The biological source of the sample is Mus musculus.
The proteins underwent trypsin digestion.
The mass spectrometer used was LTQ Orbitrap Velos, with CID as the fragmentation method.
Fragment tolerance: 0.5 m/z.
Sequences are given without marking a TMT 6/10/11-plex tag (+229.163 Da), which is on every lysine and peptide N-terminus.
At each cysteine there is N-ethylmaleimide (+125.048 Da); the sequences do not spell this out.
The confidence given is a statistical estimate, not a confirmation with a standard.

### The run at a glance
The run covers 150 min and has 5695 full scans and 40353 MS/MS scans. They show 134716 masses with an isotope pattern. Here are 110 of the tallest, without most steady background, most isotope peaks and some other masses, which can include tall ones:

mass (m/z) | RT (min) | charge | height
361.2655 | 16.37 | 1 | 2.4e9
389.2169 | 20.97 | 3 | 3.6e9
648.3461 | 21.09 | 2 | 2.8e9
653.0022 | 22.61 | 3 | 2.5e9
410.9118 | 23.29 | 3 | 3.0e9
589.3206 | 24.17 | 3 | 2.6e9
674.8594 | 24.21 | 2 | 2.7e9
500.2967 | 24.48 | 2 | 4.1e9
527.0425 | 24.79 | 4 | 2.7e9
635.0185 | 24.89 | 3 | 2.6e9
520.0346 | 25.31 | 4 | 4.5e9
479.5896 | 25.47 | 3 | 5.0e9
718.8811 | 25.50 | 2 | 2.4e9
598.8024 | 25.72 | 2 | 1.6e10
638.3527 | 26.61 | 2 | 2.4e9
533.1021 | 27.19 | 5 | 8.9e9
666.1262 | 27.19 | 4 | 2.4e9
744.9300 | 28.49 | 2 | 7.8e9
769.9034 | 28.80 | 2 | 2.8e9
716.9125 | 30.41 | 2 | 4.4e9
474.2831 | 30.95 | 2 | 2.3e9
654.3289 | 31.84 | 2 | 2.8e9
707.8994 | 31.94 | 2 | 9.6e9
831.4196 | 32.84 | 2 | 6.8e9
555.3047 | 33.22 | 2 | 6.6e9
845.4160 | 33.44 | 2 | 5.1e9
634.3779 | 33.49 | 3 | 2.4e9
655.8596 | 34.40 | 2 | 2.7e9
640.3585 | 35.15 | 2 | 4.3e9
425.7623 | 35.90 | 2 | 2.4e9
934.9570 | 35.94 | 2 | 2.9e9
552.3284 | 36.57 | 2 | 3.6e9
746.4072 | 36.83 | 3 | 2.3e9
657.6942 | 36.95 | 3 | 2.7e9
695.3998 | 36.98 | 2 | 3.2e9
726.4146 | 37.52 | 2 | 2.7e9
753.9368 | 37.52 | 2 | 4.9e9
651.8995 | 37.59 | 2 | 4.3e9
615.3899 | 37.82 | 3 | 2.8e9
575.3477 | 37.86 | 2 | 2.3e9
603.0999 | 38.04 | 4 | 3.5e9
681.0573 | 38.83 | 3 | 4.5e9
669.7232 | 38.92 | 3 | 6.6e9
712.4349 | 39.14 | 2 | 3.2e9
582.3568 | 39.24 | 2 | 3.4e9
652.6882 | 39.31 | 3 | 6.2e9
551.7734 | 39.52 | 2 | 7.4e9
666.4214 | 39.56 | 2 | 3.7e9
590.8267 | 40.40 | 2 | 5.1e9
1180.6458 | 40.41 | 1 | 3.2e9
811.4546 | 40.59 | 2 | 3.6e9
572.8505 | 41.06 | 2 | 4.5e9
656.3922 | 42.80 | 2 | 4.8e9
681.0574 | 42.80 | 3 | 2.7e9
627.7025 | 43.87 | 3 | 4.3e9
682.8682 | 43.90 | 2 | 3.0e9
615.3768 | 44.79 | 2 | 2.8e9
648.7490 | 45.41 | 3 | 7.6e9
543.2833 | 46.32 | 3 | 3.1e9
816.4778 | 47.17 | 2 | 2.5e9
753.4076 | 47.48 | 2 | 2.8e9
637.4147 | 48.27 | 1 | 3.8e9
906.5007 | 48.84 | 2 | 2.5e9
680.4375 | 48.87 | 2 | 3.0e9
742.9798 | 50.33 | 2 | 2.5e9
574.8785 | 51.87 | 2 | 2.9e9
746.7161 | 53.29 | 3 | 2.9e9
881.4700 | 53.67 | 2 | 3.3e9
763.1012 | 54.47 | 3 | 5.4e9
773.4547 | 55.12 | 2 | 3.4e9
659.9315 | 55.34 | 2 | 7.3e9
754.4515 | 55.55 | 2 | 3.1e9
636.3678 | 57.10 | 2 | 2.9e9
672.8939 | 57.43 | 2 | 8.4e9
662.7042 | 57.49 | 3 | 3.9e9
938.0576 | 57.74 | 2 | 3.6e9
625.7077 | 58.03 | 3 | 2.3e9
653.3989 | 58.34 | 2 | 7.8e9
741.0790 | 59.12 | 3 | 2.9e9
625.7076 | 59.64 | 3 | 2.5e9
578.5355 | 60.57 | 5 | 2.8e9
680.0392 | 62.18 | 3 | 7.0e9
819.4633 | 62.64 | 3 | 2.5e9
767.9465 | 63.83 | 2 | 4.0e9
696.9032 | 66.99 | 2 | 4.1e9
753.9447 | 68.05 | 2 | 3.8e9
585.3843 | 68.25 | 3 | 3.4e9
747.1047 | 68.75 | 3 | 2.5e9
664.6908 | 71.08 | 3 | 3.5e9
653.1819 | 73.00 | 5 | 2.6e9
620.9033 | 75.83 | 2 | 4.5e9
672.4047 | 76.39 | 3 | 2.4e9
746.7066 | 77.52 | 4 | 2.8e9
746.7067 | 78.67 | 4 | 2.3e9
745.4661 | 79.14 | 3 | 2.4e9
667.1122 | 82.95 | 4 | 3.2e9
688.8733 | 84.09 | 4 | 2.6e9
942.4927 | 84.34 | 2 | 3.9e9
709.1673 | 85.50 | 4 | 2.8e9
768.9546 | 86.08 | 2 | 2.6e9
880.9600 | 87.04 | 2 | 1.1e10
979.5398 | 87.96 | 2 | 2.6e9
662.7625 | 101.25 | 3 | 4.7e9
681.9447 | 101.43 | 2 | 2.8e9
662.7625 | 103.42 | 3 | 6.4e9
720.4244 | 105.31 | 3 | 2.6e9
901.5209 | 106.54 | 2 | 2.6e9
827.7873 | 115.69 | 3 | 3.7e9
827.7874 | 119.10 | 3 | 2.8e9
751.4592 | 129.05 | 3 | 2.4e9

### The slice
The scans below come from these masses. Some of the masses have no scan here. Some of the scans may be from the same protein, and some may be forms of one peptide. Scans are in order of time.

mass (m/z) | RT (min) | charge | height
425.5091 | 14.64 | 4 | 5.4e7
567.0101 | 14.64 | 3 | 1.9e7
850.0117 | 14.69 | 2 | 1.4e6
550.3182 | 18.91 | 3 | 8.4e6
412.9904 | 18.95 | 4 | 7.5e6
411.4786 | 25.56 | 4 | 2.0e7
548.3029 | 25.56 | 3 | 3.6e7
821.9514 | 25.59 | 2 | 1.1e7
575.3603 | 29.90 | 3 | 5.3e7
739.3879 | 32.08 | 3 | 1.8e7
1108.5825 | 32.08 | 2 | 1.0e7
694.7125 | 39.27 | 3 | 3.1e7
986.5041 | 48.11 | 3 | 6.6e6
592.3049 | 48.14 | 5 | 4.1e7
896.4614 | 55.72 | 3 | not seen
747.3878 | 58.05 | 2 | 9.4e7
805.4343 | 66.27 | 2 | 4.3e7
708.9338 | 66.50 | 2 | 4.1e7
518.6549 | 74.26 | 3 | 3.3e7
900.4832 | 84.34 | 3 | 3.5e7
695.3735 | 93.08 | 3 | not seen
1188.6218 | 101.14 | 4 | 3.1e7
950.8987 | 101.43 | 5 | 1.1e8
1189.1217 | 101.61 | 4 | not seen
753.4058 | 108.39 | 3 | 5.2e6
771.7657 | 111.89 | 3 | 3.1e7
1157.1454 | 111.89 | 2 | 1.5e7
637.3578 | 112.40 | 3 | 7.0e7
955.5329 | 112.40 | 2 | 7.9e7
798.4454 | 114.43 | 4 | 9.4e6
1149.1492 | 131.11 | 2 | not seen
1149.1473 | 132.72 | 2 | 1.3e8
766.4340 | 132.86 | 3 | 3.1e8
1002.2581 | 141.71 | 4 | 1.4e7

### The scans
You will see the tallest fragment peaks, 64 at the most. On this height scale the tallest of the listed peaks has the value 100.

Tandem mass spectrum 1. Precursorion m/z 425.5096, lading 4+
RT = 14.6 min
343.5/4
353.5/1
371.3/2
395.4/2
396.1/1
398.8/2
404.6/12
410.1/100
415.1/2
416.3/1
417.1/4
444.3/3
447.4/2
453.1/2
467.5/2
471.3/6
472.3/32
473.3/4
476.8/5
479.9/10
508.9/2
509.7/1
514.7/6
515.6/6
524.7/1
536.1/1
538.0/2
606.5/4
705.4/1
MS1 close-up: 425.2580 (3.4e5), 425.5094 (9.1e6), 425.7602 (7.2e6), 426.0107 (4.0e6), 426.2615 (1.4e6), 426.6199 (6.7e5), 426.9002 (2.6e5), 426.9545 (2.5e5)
Fragment annotation: 479.9 is y8(2+), 410.1 is y10(3+) +LR, 472.3 is b2 +LE, 371.3 is b4(2+) +LR, 444.3 is a2, 404.6 is b8-H2O(3+) or y10-NH3(3+), 473.3 is b2 M+1
Peptide call: LELRPRPHQAPR
Probability correct: 99%

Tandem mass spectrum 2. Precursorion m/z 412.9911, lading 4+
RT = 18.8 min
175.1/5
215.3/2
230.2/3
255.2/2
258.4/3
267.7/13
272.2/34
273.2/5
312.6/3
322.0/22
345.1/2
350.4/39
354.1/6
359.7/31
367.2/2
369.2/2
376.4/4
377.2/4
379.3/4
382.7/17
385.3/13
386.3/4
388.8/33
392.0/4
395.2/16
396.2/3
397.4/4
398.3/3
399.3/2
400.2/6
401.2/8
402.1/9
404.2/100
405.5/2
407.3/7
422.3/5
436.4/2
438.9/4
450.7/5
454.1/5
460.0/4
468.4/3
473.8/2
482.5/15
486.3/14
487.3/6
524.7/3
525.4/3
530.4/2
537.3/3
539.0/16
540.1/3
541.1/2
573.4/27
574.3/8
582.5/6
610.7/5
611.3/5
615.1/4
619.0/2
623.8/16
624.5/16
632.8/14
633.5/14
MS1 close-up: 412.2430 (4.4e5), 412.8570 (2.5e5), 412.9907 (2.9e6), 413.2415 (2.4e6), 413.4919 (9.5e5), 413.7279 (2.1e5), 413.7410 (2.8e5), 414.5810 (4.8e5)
Fragment annotation: 175.1 is y1 +R, 272.2 is y2 +P, 385.3 is y3 +L, 486.3 is y4 +T, 573.4 is y5 +S, 482.5 is b5(2+), 322.0 is b5(3+), 539.0 is b6(2+) +I, 359.7 is b6(3+), 388.8 is b7(3+) +S, 632.8 is b8(2+) or y10(2+), 487.3 is y4 M+1, 574.3 is y5 M+1
Peptide call: RREEYISTLPR
Probability correct: 99%

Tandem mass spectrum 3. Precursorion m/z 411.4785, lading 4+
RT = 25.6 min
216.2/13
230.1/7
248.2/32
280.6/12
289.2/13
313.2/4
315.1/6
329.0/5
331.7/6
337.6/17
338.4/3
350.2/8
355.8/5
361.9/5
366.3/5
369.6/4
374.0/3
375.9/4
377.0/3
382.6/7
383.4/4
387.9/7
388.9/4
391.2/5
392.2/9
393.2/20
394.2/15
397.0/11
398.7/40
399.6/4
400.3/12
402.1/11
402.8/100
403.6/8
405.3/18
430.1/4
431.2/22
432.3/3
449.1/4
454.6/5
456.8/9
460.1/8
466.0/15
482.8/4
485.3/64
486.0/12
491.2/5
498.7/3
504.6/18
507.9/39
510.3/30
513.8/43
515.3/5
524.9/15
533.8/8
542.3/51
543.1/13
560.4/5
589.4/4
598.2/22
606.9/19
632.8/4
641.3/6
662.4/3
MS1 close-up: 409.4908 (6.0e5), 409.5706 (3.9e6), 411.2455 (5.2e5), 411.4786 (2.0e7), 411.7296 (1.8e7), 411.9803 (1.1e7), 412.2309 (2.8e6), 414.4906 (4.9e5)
Fragment annotation: 289.2 is y2 +NR, 402.1 is y3 +L, 515.3 is y4 +L, 662.4 is y5 +F, 400.3 is y6(2+) +H, 456.8 is y7(2+) +I, 485.3 is y8(2+) +G, 542.3 is y9(2+) +N, 606.9 is y10(2+) +E, 431.2 is b2 +NS, 560.4 is b3 +E, 432.3 is b2 M+1
Peptide call: NSENGIHFLLNR
Probability correct: 99%

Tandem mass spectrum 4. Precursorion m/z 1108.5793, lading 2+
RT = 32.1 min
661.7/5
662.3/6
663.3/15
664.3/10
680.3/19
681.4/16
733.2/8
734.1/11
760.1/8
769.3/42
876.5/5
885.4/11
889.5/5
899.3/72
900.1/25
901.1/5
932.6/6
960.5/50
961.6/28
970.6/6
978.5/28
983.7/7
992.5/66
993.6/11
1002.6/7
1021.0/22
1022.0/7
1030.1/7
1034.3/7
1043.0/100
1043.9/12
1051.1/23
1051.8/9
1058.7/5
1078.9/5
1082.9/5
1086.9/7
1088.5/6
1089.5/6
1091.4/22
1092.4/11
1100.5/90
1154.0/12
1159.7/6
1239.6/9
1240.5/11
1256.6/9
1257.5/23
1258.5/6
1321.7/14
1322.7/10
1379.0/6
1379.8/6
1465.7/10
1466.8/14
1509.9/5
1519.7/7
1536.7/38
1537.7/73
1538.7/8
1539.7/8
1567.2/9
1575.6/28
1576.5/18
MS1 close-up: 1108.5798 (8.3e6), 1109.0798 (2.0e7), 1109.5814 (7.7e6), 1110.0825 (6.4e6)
Fragment annotation: 680.3 is y5, 1159.7 is y10, 1256.6 is y11 +P, 960.5 is b5, 1321.7 is b8 +PTY, 1465.7 is b10 +GS, 1536.7 is b11 +A, 769.3 is b11(2+), 899.3 is b13(2+) +PY, 992.5 is b14(2+) +W, 1043.0 is b15(2+) +T, 662.3 is y5-H2O, 663.3 is y5-NH3, 1239.6 is y11-NH3, 1519.7 is b11-NH3, 932.6 is a5, 1100.5 is parent-NH3(2+), 961.6 is b5 M+1, 1322.7 is b8 M+1
Peptide call: SQASKPTYGSAPYWTN
Probability correct: 99%

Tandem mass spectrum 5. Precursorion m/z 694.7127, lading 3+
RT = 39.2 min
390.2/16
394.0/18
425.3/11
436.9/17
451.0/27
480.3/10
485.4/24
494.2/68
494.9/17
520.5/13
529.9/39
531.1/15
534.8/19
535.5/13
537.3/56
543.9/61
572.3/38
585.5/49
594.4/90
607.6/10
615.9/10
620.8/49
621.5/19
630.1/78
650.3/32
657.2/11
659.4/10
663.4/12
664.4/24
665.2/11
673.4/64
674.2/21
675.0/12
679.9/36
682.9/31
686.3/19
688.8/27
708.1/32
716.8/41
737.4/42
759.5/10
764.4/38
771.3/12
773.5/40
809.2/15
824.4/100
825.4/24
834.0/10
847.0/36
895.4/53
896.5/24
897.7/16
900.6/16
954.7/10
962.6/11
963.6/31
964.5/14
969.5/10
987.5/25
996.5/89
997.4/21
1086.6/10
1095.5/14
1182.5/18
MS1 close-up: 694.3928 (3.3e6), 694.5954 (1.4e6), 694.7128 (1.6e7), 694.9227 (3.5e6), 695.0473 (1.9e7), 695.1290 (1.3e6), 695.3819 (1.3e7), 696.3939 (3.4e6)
Fragment annotation: 390.2 is y4, 537.3 is y5 +F, 650.3 is y6 +L, 737.4 is y7 +S, 824.4 is y8 +S, 895.4 is y9 +A, 996.5 is y10 +T, 1095.5 is y11 +V, 1182.5 is y12 +S, 900.6 is b6, 451.0 is b6(2+), 987.5 is b7 +S, 494.2 is b7(2+), 1086.6 is b8 +V, 543.9 is b8(2+), 594.4 is b9(2+) +T, 630.1 is b10(2+) +A, 673.4 is b11(2+) +S, 716.8 is b12(2+) +S, 773.5 is b13(2+) +L, 847.0 is b14(2+) +F, 954.7 is b17(2+) +TGG, 969.5 is b7-H2O, 585.5 is b9-H2O(2+), 664.4 is b11-H2O(2+), 688.8 is parent-H2O(3+), 825.4 is y8 M+1, 896.5 is y9 M+1, 997.4 is y10 M+1
Peptide call: RNETGLSVTASSLFTGGR
Probability correct: 99%

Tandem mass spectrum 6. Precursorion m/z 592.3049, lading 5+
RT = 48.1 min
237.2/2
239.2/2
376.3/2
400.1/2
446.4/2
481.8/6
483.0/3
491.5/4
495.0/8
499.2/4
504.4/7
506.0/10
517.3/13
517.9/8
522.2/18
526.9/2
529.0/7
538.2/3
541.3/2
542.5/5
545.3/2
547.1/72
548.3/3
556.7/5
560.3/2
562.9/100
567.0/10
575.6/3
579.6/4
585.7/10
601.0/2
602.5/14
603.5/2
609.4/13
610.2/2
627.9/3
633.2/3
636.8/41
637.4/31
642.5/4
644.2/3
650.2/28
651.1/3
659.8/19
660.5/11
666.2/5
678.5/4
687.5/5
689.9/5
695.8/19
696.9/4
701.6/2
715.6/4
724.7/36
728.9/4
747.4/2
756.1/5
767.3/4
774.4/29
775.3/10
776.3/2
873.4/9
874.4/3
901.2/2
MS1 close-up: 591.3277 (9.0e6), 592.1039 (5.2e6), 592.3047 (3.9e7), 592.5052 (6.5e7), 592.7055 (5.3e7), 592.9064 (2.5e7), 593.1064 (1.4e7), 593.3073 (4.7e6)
Fragment annotation: 517.3 is y7(2+), 567.0 is y8(2+) +V, 602.5 is y9(2+) +A, 659.8 is y10(2+) +D, 724.7 is y11(2+) +E, 562.9 is y13(3+) +TH, 901.2 is y14(2+) +D, 650.2 is y15(3+) +F, 695.8 is y16(3+) +H, 774.4 is b6, 873.4 is b7 +V, 506.0 is b8(2+) +H, 636.8 is b10(2+) +FD, 687.5 is b11(2+) +T, 585.7 is b14(3+) +HED, 609.4 is b15(3+) +A, 775.3 is b6 M+1, 874.4 is b7 M+1
Peptide call: ATGEADVHFDTHEDAVAAMLKDR
Probability correct: 99%

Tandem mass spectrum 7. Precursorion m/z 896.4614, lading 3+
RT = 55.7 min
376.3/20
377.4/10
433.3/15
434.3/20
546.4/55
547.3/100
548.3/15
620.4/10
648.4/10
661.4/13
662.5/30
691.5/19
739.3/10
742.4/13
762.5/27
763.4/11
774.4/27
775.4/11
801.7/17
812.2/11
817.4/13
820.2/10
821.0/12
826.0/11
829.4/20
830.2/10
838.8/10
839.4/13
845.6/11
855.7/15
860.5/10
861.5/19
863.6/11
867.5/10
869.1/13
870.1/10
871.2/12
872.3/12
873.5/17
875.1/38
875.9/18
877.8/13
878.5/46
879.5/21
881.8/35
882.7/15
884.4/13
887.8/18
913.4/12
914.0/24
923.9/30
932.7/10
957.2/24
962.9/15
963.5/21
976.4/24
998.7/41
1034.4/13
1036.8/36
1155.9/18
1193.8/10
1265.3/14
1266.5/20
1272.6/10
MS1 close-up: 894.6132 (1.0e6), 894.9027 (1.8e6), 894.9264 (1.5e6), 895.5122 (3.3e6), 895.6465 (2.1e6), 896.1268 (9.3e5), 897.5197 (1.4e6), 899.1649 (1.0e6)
Fragment annotation: 376.3 is y1 +K, 620.4 is y3 +ML, 691.5 is y4 +A, 762.5 is y5 +A, 861.5 is y6 +V, 932.7 is y7 +A, 957.2 is y15(2+), 1193.8 is y20(2+), 774.4 is b6, 873.5 is b7 +V, 1272.6 is b10 +HFD, 547.3 is b13(3+) +THE, 913.4 is b15(2+) +DA, 962.9 is b16(2+) +V, 998.7 is b17(2+) +A, 869.1 is b14-H2O(2+), 763.4 is y5 M+1, 775.4 is b6 M+1
Peptide call: ATGEADVHFDTHEDAVAAMLK picked at isotope +1
Probability correct: 99%

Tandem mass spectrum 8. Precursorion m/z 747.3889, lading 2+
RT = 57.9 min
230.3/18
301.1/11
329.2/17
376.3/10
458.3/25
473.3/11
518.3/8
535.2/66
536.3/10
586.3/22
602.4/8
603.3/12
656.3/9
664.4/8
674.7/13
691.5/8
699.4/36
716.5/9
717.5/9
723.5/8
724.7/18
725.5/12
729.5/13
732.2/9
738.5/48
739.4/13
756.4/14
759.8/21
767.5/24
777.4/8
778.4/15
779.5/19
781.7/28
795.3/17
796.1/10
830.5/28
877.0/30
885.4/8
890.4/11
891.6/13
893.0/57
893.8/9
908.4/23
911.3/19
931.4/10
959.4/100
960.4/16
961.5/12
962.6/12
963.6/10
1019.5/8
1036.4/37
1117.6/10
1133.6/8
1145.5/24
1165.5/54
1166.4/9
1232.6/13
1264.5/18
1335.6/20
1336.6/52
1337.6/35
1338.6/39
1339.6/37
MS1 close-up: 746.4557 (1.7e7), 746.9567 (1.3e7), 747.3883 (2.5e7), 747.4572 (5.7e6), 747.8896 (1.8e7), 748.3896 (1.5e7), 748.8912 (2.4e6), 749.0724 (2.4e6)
Fragment annotation: 535.2 is y4, 795.3 is y6 +ME, 908.4 is y7 +L, 1036.4 is y8 +Q, 1165.5 is y9 +E, 329.2 is b1 +V, 458.3 is b2 +E, 586.3 is b3 +Q, 699.4 is b4 +L, 830.5 is b5 +M, 959.4 is b6 +E, 1145.5 is b7 +W, 1232.6 is b8 +S, 890.4 is y7-H2O, 1019.5 is y8-NH3, 1117.6 is a7, 738.5 is parent-H2O(2+), 536.3 is y4 M+1, 960.4 is b6 M+1, 1166.4 is y9 M+1
Peptide call: VEQLMEWSSR
Probability correct: 99%

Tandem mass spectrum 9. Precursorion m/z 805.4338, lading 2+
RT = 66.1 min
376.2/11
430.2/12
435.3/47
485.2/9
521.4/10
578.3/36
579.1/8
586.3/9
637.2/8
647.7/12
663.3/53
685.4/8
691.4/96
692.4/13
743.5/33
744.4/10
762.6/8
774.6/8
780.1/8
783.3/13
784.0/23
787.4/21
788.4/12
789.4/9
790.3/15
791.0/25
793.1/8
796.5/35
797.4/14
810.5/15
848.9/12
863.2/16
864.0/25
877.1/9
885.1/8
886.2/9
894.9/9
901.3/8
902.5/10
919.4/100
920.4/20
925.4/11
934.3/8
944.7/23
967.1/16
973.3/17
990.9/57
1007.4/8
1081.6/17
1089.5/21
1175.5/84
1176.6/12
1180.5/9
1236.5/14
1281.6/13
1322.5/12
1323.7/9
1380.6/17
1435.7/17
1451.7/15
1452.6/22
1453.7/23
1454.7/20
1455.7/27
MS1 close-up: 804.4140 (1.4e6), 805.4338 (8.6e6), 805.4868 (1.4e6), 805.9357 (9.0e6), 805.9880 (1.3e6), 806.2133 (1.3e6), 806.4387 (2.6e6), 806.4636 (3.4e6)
Fragment annotation: 435.3 is y3 +FLR, 637.2 is y5 +SD, 919.4 is y8 +PGQ, 1089.5 is y10 +GL, 1236.5 is y11 +F, 1323.7 is y12 +S, 521.4 is b3 +GSF, 578.3 is b4 +G, 691.4 is b5 +L, 1175.5 is b10, 1322.5 is b11 +F, 1435.7 is b12 +L, 663.3 is a5, 796.5 is parent-H2O(2+), 579.1 is b4 M+1, 692.4 is b5 M+1, 920.4 is y8 M+1, 1176.6 is b10 M+1
Peptide call: GSFGLPGQSDFLR
Probability correct: 99%

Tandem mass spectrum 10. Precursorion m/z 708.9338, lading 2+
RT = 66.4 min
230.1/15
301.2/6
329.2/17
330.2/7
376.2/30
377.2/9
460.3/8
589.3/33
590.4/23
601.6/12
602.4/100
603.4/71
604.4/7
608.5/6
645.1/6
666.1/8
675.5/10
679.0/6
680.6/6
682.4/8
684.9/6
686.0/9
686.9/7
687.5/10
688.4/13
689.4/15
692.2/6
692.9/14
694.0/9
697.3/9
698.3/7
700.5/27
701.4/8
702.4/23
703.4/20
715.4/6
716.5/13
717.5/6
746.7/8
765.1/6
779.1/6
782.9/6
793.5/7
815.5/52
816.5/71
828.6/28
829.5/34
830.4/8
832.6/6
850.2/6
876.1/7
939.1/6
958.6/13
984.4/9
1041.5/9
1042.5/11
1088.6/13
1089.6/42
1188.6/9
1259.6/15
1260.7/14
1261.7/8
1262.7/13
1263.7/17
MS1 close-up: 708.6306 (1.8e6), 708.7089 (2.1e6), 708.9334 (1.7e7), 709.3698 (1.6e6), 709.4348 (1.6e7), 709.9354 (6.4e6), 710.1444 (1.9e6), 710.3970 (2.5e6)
Fragment annotation: 376.2 is y1 +K, 602.4 is y3 +PE, 715.4 is y4 +L, 828.6 is y5 +L, 1088.6 is y7 +ME, 329.2 is b1 +V, 460.3 is b2 +M, 589.3 is b3 +E, 702.4 is b4 +L, 815.5 is b5 +L, 1041.5 is b7 +PE, 301.2 is a1, 377.2 is y1 M+1
Peptide call: VMELLPEK
Probability correct: 99%

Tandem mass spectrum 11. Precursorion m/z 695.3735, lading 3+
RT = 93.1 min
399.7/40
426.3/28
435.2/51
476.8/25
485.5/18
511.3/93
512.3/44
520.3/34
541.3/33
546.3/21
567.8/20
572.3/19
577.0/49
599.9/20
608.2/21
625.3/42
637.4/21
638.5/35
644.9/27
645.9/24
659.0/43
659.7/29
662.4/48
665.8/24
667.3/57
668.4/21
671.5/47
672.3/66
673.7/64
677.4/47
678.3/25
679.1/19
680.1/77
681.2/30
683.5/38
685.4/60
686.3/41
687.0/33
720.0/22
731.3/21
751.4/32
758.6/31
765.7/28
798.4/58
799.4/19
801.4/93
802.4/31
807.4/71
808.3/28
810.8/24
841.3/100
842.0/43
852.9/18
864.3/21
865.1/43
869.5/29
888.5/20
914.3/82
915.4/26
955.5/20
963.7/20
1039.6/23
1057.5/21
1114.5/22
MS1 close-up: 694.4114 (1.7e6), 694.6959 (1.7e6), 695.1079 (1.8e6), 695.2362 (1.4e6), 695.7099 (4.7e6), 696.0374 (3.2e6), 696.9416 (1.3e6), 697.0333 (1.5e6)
Fragment annotation: 426.3 is y3 +HNR, 541.3 is y4 +D, 672.3 is y5 +M, 801.4 is y6 +E, 914.3 is y7 +L, 1114.5 is y9 +SL, 608.2 is y10(2+) +T, 572.3 is b3 +VEN, 685.4 is b4 +L, 798.4 is b5 +L, 869.5 is b6 +A, 1057.5 is b8 +TS, 955.5 is b15(2+), 1039.6 is b8-H2O, 799.4 is b5 M+1, 802.4 is y6 M+1, 915.4 is y7 M+1
Peptide call: VENLLATSLLEMDHNR
Probability correct: 99%

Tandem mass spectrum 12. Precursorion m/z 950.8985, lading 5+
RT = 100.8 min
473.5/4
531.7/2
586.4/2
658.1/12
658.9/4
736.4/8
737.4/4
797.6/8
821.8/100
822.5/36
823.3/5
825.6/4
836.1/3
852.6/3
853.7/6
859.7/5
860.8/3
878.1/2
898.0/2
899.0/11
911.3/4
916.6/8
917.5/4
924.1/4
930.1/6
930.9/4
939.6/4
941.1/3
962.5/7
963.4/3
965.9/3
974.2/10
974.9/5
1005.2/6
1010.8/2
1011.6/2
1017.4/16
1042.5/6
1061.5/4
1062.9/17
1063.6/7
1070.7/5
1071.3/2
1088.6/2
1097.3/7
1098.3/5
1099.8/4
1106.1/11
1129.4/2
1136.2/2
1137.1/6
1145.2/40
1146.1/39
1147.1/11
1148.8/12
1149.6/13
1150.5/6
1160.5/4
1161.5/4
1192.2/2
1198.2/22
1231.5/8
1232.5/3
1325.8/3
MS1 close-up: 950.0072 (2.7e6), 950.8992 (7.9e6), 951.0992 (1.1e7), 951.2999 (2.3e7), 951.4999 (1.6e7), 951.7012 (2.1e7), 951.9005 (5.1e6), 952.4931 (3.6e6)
Fragment annotation: 473.5 is y2 +PK, 586.4 is y3 +L, 658.1 is y7(2+), 821.8 is y17(3+), 1062.9 is y23(3+), 1148.8 is y25(3+) +EE, 736.4 is b4, 962.5 is b6 +PE, 1061.5 is b7 +V, 1160.5 is b8 +V, 1145.2 is b17(2+), 939.6 is y6-H2O, 974.2 is y21(3+) or y13-H2O(2+), 737.4 is b4 M+1, 963.4 is b6 M+1
Peptide call: YITEPEVVFEEHEVNEDIRPMTAFESDKEIELPK
Probability correct: 90%

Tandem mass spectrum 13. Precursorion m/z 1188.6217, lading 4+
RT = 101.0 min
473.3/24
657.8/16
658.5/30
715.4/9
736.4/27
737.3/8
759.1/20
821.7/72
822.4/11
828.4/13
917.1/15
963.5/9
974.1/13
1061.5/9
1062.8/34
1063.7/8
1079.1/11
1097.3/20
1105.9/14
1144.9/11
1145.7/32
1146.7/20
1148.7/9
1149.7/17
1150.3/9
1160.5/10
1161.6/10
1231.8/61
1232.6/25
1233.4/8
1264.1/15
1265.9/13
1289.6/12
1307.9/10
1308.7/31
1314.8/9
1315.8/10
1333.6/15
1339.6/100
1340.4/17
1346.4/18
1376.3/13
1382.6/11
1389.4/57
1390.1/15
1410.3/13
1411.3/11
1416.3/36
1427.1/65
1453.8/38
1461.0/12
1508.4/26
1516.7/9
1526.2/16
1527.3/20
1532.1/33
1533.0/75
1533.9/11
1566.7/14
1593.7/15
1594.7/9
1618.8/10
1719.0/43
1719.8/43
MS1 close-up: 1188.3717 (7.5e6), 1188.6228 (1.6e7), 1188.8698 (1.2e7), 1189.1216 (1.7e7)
Fragment annotation: 473.3 is y2 +PK, 715.4 is y4 +EL, 828.4 is y5 +I, 1314.8 is y7 +KE, 1516.7 is y9 +SD, 759.1 is y9(2+), 1097.3 is y15(2+), 1231.8 is y17(2+) +IR, 821.7 is y17(3+), 1593.7 is y23(2+), 1062.8 is y23(3+), 1105.9 is y24(3+) +E, 1148.7 is y25(3+) +E, 1453.8 is y33(3+), 736.4 is b4, 1061.5 is b7 +PEV, 1160.5 is b8 +V, 1307.9 is b9 +F, 1144.9 is b17(2+), 1719.0 is b27(2+), 1308.7 is b29(3+) +KE, 1389.4 is b31(3+) +IE, 1427.1 is b32(3+) +L, 1289.6 is y18(2+) or b9-H2O, 737.3 is b4 M+1
Peptide call: YITEPEVVFEEHEVNEDIRPMTAFESDKEIELPK picked at isotope +1
Probability correct: 40%
Runners-up: YITEPEVVFEEHEVN(deam)EDIRPMTAFESDKEIELPK 10%
Either deamidation, or the instrument picked a heavier isotope.

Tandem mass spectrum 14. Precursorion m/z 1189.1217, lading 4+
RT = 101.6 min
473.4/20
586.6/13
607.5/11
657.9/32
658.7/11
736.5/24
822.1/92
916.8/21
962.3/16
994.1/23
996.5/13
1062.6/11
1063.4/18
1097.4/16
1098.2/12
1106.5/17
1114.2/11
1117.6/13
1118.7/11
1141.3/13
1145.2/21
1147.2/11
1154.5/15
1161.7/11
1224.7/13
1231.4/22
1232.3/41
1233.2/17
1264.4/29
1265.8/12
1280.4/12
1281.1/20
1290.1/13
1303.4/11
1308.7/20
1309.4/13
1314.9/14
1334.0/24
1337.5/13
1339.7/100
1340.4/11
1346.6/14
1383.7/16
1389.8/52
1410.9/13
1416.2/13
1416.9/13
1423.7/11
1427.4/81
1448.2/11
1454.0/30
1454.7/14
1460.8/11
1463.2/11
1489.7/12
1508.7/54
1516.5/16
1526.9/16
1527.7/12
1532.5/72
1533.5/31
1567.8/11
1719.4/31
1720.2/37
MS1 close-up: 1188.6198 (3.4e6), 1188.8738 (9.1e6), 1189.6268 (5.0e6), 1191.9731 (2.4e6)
Fragment annotation: 473.4 is y2 +PK, 586.6 is y3 +L, 1314.9 is y7, 657.9 is y7(2+), 1097.4 is y15(2+), 1460.8 is y21(2+), 1264.4 is y28(3+), 1339.7 is y30(3+) +PE, 1416.2 is y32(3+) +TE, 1454.0 is y33(3+) +I, 607.5 is b3 +YIT, 736.5 is b4 +E, 1719.4 is b27(2+), 1265.8 is b28(3+) +K, 1346.6 is b30(3+) +EI, 1389.8 is b31(3+) +E, 1427.4 is b32(3+) +L, 1280.4 is b19(2+) or y18-H2O(2+)
Peptide call: YITEPEVVFEEHEVN(deam)EDIRPMTAFESDKEIELPK picked at isotope +2
Probability correct: 80%
Runners-up: YITEPEVVFEEHEVNEDIRPMTAFESDKEIELPK picked at isotope +3 10%
Either deamidation, or the instrument picked a heavier isotope.

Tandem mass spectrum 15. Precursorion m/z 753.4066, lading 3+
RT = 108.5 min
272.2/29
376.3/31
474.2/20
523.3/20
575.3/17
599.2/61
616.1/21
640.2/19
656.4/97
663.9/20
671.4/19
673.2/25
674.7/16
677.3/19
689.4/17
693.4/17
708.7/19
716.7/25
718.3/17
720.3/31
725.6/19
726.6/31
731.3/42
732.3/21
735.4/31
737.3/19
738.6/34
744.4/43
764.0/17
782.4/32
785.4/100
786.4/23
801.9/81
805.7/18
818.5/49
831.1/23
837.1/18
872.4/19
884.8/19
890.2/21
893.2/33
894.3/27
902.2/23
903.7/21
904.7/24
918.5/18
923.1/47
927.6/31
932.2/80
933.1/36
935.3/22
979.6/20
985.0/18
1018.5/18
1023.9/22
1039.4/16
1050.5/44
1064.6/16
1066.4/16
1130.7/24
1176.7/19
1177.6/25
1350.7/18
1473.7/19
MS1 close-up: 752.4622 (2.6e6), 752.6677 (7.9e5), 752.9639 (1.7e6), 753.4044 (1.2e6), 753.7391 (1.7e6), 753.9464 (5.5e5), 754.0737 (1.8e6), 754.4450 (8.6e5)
Fragment annotation: 272.2 is y2 +PR, 474.2 is y4 +SD, 575.3 is y5 +T, 785.4 is y7 +PL, 932.2 is y8 +M(ox), 640.2 is y11(2+) +AFE, 801.9 is y14(2+) +PPE, 902.2 is y16(2+) +SL, 656.4 is b4, 979.6 is b7 +PPE, 1050.5 is b8 +A, 599.2 is b9(2+) +F, 663.9 is b10(2+) +E, 1473.7 is b11 +M(ox), 737.3 is b11(2+), 893.2 is b14(2+) +PLT, 671.4 is y6-NH3, 735.4 is b5-H2O, 927.6 is b15-H2O(2+), 985.0 is b16-H2O(2+), 725.6 is a5, 786.4 is y7 M+1, 933.1 is y8 M+1
Peptide call: LLSLPPEAFEM(ox)PLTSDPR
Probability correct: 99%

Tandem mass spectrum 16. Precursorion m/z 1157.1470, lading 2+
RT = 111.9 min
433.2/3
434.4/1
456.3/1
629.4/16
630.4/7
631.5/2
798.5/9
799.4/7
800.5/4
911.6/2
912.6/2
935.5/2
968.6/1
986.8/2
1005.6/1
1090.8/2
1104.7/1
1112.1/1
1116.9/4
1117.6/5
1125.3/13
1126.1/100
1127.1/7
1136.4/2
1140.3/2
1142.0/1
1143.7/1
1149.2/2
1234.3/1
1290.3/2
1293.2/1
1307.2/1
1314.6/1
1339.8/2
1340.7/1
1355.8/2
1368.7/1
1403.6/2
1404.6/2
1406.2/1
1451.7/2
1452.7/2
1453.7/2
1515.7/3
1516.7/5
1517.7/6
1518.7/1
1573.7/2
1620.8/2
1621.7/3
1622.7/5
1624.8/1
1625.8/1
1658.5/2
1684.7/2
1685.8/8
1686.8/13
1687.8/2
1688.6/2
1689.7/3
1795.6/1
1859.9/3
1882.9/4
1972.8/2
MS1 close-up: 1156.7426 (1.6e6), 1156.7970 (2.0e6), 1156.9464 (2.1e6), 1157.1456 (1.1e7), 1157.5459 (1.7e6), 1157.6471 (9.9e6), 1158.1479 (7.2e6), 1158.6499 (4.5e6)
Fragment annotation: 433.2 is y2 +GK, 629.4 is y4 +PV, 1117.6 is y9, 1515.7 is y12 +LGC, 798.5 is b6, 911.6 is b7 +L, 630.4 is y4 M+1
Peptide call: ILGLGDLGCNGM(ox)GIPVGK
Probability correct: 90%

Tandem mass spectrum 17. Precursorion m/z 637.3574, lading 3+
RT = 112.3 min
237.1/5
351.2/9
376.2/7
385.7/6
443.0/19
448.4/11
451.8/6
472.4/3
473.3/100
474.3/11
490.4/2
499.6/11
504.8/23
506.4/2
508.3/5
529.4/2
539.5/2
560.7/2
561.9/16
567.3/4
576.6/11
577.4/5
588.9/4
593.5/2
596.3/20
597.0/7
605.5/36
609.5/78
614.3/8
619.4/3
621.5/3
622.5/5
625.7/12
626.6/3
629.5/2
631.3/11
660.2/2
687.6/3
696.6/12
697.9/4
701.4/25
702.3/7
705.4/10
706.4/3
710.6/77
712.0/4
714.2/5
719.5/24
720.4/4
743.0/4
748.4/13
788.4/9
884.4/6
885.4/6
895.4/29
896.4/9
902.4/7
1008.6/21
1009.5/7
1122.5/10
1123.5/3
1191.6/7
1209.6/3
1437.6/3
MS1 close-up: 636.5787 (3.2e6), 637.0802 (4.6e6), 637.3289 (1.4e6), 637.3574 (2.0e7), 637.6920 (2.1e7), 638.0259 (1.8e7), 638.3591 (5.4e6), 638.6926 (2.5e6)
Fragment annotation: 376.2 is y1 +K, 473.3 is y2 +P, 237.1 is y2(2+), 701.4 is y3 +C, 351.2 is y3(2+), 788.4 is y4 +S, 902.4 is y5 +N, 451.8 is y5(2+), 508.3 is y6(2+) +L, 506.4 is b2 +YI, 748.4 is b4 +EL, 895.4 is b5 +F, 448.4 is b5(2+), 1008.6 is b6 +L, 504.8 is b6(2+), 1122.5 is b7 +N, 561.9 is b7(2+), 1209.6 is b8 +S, 605.5 is b8(2+), 1437.6 is b9 +C, 719.5 is b9(2+), 884.4 is y5-H2O, 885.4 is y5-NH3, 596.3 is b8-H2O(2+), 710.6 is b9-H2O(2+), 499.6 is y6-H2O(2+) or y6-NH3(2+), 631.3 is parent-H2O(3+), 474.3 is y2 M+1, 702.3 is y3 M+1, 896.4 is b5 M+1, 1009.5 is b6 M+1, 1123.5 is b7 M+1
Peptide call: YIELFLNSCPK
Probability correct: 99%

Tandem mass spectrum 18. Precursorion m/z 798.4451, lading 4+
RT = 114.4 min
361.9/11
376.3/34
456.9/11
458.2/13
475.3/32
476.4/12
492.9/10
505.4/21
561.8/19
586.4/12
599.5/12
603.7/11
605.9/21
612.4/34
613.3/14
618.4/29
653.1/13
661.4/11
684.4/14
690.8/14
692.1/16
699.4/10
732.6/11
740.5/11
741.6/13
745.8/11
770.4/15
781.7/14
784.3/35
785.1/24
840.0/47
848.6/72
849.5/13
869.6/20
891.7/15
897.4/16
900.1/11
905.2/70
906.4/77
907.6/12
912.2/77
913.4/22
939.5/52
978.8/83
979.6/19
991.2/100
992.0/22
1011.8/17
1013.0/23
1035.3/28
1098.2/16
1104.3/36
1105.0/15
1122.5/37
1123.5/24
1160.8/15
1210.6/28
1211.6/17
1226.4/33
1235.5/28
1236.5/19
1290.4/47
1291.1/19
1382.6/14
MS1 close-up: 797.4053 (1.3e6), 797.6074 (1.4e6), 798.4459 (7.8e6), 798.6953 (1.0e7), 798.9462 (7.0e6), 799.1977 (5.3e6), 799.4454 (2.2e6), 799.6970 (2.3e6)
Fragment annotation: 376.3 is y1 +K, 475.3 is y2 +V, 612.4 is y3 +H, 740.5 is y4 +Q, 492.9 is y6(2+) +LM, 1210.6 is y8 +PE, 605.9 is y8(2+), 784.3 is y9(2+) +K, 848.6 is y10(2+) +Q, 905.2 is y11(2+) +L, 978.8 is y12(2+) +F, 1035.3 is y13(2+) +L, 458.2 is b1 +C, 684.4 is b3 +PE, 912.2 is b4 +C, 1122.5 is b6 +PL, 1235.5 is b7 +L, 1382.6 is b8 +F, 991.2 is b11(2+) +LQK, 1104.3 is b13(2+) +PE, 1160.8 is b14(2+) +L, 1226.4 is b15(2+) +M, 1290.4 is b16(2+) +Q, 906.4 is b17(3+) +H, 939.5 is b18(3+) +V, 476.4 is y2 M+1, 613.3 is y3 M+1, 913.4 is b4 M+1, 1123.5 is b6 M+1, 1211.6 is y8 M+1, 1236.5 is b7 M+1
Peptide call: CPECPLLFLQKPELMQHVK
Probability correct: 99%

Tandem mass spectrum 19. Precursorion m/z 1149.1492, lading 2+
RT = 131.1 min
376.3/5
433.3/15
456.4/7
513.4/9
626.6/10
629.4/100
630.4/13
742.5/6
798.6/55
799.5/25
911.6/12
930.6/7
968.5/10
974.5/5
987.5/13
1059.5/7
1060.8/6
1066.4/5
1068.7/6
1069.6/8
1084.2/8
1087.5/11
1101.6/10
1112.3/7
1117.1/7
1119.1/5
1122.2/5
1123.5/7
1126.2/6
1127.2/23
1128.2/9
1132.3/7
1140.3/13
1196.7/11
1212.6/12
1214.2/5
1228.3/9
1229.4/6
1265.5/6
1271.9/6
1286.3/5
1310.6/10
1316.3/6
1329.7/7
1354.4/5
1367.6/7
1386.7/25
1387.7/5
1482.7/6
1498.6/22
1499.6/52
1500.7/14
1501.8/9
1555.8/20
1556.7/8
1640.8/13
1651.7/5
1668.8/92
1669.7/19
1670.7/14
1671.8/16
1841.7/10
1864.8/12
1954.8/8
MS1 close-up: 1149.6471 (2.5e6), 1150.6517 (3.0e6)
Relative to scan 16, the neutral mass is about 16.00 Da lighter. Recurring here: scan 16's b6, b7, y2 and y4. Moved by the same mass: scan 16's y9 to 1101.6, y12 to 1499.6.
Fragment annotation: 376.3 is y1 +K, 433.3 is y2 +G, 629.4 is y4 +PV, 742.5 is y5 +I, 799.5 is y6 +G, 930.6 is y7 +M, 987.5 is y8 +G, 1101.6 is y9 +N, 1329.7 is y10 +C, 1386.7 is y11 +G, 1499.6 is y12 +L, 1671.8 is y14 +GD, 1841.7 is y16 +GL, 456.4 is b2 +IL, 513.4 is b3 +G, 626.6 is b4 +L, 798.6 is b6 +GD, 911.6 is b7 +L, 968.5 is b8 +G, 1196.7 is b9 +C, 1310.6 is b10 +N, 1367.6 is b11 +G, 1498.6 is b12 +M, 1555.8 is b13 +G, 1668.8 is b14 +I, 1864.8 is b16 +PV, 1482.7 is y12-NH3, 1651.7 is b14-NH3, 1140.3 is parent-H2O(2+), 630.4 is y4 M+1, 1387.7 is y11 M+1, 1500.7 is y12 M+1, 1556.7 is b13 M+1, 1669.7 is b14 M+1
Peptide call: ILGLGDLGCNGMGIPVGK
Probability correct: 99%

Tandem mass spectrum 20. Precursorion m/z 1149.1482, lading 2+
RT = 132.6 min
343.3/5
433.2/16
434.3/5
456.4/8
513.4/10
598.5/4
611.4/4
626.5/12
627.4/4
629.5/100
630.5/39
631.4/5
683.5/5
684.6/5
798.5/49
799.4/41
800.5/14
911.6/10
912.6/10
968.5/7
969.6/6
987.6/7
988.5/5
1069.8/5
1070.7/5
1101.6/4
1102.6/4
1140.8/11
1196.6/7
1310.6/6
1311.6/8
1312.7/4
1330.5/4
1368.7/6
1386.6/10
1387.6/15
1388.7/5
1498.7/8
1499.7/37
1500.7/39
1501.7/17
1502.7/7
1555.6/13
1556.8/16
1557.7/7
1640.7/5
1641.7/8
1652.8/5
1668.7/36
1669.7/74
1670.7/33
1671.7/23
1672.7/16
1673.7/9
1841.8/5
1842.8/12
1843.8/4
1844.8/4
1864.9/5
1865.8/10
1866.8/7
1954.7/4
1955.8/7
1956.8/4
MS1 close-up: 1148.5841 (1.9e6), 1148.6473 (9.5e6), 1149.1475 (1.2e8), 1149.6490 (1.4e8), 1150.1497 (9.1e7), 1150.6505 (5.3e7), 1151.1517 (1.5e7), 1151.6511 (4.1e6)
The same precursor as scan 19, but 2 min later. Recurring here: that scan's b16, y2, y4, y8, y9, y11, y12 and y16.
Fragment annotation: 433.2 is y2 +GK, 629.5 is y4 +PV, 987.6 is y8, 1101.6 is y9 +N, 1386.6 is y11 +GC, 1499.7 is y12 +L, 1841.8 is y16, 343.3 is b1 +I, 456.4 is b2 +L, 513.4 is b3 +G, 626.5 is b4 +L, 683.5 is b5 +G, 798.5 is b6 +D, 911.6 is b7 +L, 968.5 is b8 +G, 1196.6 is b9 +C, 1310.6 is b10 +N, 1498.7 is b12 +GM, 1555.6 is b13 +G, 1668.7 is b14 +I, 1864.9 is b16 +PV, 611.4 is y4-H2O, 1311.6 is y10-H2O, 1368.7 is y11-H2O, 598.5 is a4, 1640.7 is a14, 434.3 is y2 M+1, 627.4 is b4 M+1, 630.5 is y4 M+1, 988.5 is y8 M+1, 1500.7 is y12 M+1
Peptide call: ILGLGDLGCNGMGIPVGK
Probability correct: 99%

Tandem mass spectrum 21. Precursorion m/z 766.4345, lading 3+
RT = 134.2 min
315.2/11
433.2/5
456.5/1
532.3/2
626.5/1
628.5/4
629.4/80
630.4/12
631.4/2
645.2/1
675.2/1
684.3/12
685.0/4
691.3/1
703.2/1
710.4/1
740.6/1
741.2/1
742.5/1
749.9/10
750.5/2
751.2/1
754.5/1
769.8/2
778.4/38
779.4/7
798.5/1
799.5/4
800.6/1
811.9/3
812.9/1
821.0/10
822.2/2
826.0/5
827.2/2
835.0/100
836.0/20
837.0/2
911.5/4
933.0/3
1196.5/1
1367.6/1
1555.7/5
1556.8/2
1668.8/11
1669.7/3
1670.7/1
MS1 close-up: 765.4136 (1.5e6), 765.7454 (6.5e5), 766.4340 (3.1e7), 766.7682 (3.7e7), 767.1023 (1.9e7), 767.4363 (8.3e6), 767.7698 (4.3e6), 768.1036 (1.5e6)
Same neutral mass as scan 20, at another charge, but 2 min later. The peaks in common include that scan's b7, b13, b14, y2 and y4.
Fragment annotation: 433.2 is y2 +GK, 629.4 is y4 +PV, 742.5 is y5 +I, 799.5 is y6 +G, 911.5 is b7, 1367.6 is b11, 684.3 is b11(2+), 749.9 is b12(2+) +M, 1555.7 is b13 +G, 778.4 is b13(2+), 1668.8 is b14 +I, 835.0 is b14(2+), 933.0 is b16(2+) +PV, 826.0 is b14-H2O(2+), 315.2 is a1 or y4(2+), 630.4 is y4 M+1, 800.6 is y6 M+1, 1556.8 is b13 M+1, 1669.7 is b14 M+1
Peptide call: ILGLGDLGCNGMGIPVGK
Probability correct: 99%

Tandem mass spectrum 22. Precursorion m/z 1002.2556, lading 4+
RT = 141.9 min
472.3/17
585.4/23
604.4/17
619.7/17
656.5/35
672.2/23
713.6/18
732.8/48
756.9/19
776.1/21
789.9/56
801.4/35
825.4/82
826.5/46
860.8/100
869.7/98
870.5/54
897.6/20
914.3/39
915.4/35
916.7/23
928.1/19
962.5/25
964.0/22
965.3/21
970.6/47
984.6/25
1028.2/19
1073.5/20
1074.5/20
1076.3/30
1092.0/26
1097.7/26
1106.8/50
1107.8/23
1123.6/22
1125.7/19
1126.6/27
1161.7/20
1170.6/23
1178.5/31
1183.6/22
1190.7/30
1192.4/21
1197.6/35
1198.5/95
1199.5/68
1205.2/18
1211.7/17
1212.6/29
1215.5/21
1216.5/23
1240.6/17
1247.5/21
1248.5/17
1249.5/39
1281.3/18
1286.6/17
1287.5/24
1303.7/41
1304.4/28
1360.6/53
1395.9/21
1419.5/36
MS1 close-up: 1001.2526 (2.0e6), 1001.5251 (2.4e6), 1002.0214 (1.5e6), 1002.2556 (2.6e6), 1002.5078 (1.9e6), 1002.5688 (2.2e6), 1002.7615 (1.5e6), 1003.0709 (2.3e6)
Fragment annotation: 672.2 is y5, 914.3 is y7 +LE, 1215.5 is y10 +TSL, 1286.6 is y11 +A, 756.9 is y13(2+) +LL, 928.1 is y16(2+) +VEN, 1216.5 is y28(3+), 1073.5 is b7, 1076.3 is b13(2+), 1125.7 is b14(2+) +V, 1247.5 is b16(2+) +EN, 1303.7 is b17(2+) +L, 1360.6 is b18(2+) +L, 1395.9 is b19(2+) +A, 801.4 is y6 or b4, 1106.8 is y17(2+) or y26(3+)
Peptide call: ETCLSGQYCTDIKVENLLATSLLEMDHNR picked at isotope +1
Probability correct: 80%

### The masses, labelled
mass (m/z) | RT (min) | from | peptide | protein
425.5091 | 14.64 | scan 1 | LELRPRPHQAPR | Lipe
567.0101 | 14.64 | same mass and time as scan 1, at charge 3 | LELRPRPHQAPR | Lipe
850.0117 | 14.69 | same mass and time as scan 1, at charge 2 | LELRPRPHQAPR | Lipe
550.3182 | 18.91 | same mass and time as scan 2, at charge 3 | RREEYISTLPR | Arhgap5
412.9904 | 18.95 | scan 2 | RREEYISTLPR | Arhgap5
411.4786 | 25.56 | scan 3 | NSENGIHFLLNR | Grsf1
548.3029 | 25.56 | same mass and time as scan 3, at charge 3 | NSENGIHFLLNR | Grsf1
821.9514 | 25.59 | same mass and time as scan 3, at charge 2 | NSENGIHFLLNR | Grsf1
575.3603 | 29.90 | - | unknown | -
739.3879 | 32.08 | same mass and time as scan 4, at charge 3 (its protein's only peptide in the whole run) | SQASKPTYGSAPYWTN | Ubap2 (rests on one peptide)
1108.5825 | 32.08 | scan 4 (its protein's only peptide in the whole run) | SQASKPTYGSAPYWTN | Ubap2 (rests on one peptide)
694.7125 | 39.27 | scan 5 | RNETGLSVTASSLFTGGR | Lipe
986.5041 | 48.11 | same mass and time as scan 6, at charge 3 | ATGEADVHFDTHEDAVAAMLKDR | Grsf1
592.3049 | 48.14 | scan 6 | ATGEADVHFDTHEDAVAAMLKDR | Grsf1
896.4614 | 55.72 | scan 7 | ATGEADVHFDTHEDAVAAMLK picked at isotope +1 | Grsf1
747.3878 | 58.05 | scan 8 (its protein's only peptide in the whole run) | VEQLMEWSSR | Tusc3 (rests on one peptide)
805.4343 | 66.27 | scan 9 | GSFGLPGQSDFLR | Pitpnm2
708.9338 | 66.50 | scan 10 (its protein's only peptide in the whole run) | VMELLPEK | Rab3gap2 (rests on one peptide)
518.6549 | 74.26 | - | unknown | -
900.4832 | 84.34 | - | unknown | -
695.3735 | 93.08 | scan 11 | VENLLATSLLEMDHNR | Arhgap5
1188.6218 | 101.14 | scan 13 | YITEPEVVFEEHEVNEDIRPMTAFESDKEIELPK picked at isotope +1 (only a guess) | Grsf1, if the peptide is right
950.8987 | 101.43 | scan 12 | YITEPEVVFEEHEVNEDIRPMTAFESDKEIELPK | Grsf1
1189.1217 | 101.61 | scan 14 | YITEPEVVFEEHEVN(deam)EDIRPMTAFESDKEIELPK picked at isotope +2 (uncertain) | Grsf1
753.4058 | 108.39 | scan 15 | LLSLPPEAFEM(ox)PLTSDPR | Lipe
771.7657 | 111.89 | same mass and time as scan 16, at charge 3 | ILGLGDLGCNGM(ox)GIPVGK | Me1
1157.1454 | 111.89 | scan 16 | ILGLGDLGCNGM(ox)GIPVGK | Me1
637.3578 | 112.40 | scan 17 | YIELFLNSCPK | Grsf1
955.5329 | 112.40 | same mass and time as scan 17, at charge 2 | YIELFLNSCPK | Grsf1
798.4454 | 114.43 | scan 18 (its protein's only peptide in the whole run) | CPECPLLFLQKPELMQHVK | Znf592 (rests on one peptide)
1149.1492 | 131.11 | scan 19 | ILGLGDLGCNGMGIPVGK | Me1
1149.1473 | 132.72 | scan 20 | ILGLGDLGCNGMGIPVGK | Me1
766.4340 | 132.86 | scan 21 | ILGLGDLGCNGMGIPVGK | Me1
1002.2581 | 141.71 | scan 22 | ETCLSGQYCTDIKVENLLATSLLEMDHNR picked at isotope +1 (uncertain) | Arhgap5, if the peptide is right

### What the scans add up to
- Scans 1, 5 and 15: 3 peptides of Hormone-sensitive lipase (Lipe, P54310). These scans cover residues 197-214, 266-283 and 329-340 of its 759 residues.
- Scans 2 and 11: 2 peptides of Rho GTPase-activating protein 5 (Arhgap5, P97393). These scans cover residues 334-344 and 568-583 of its 1503 residues. Scan 22 may belong here too.
- Scans 3, 6, 7, 12, 14 and 17: 5 peptides of G-rich sequence factor 1 (Grsf1, Q8C5Q4). These scans cover residues 176-187, 348-381, 438-460 and 467-477 of its 479 residues. Scan 13 may belong here too.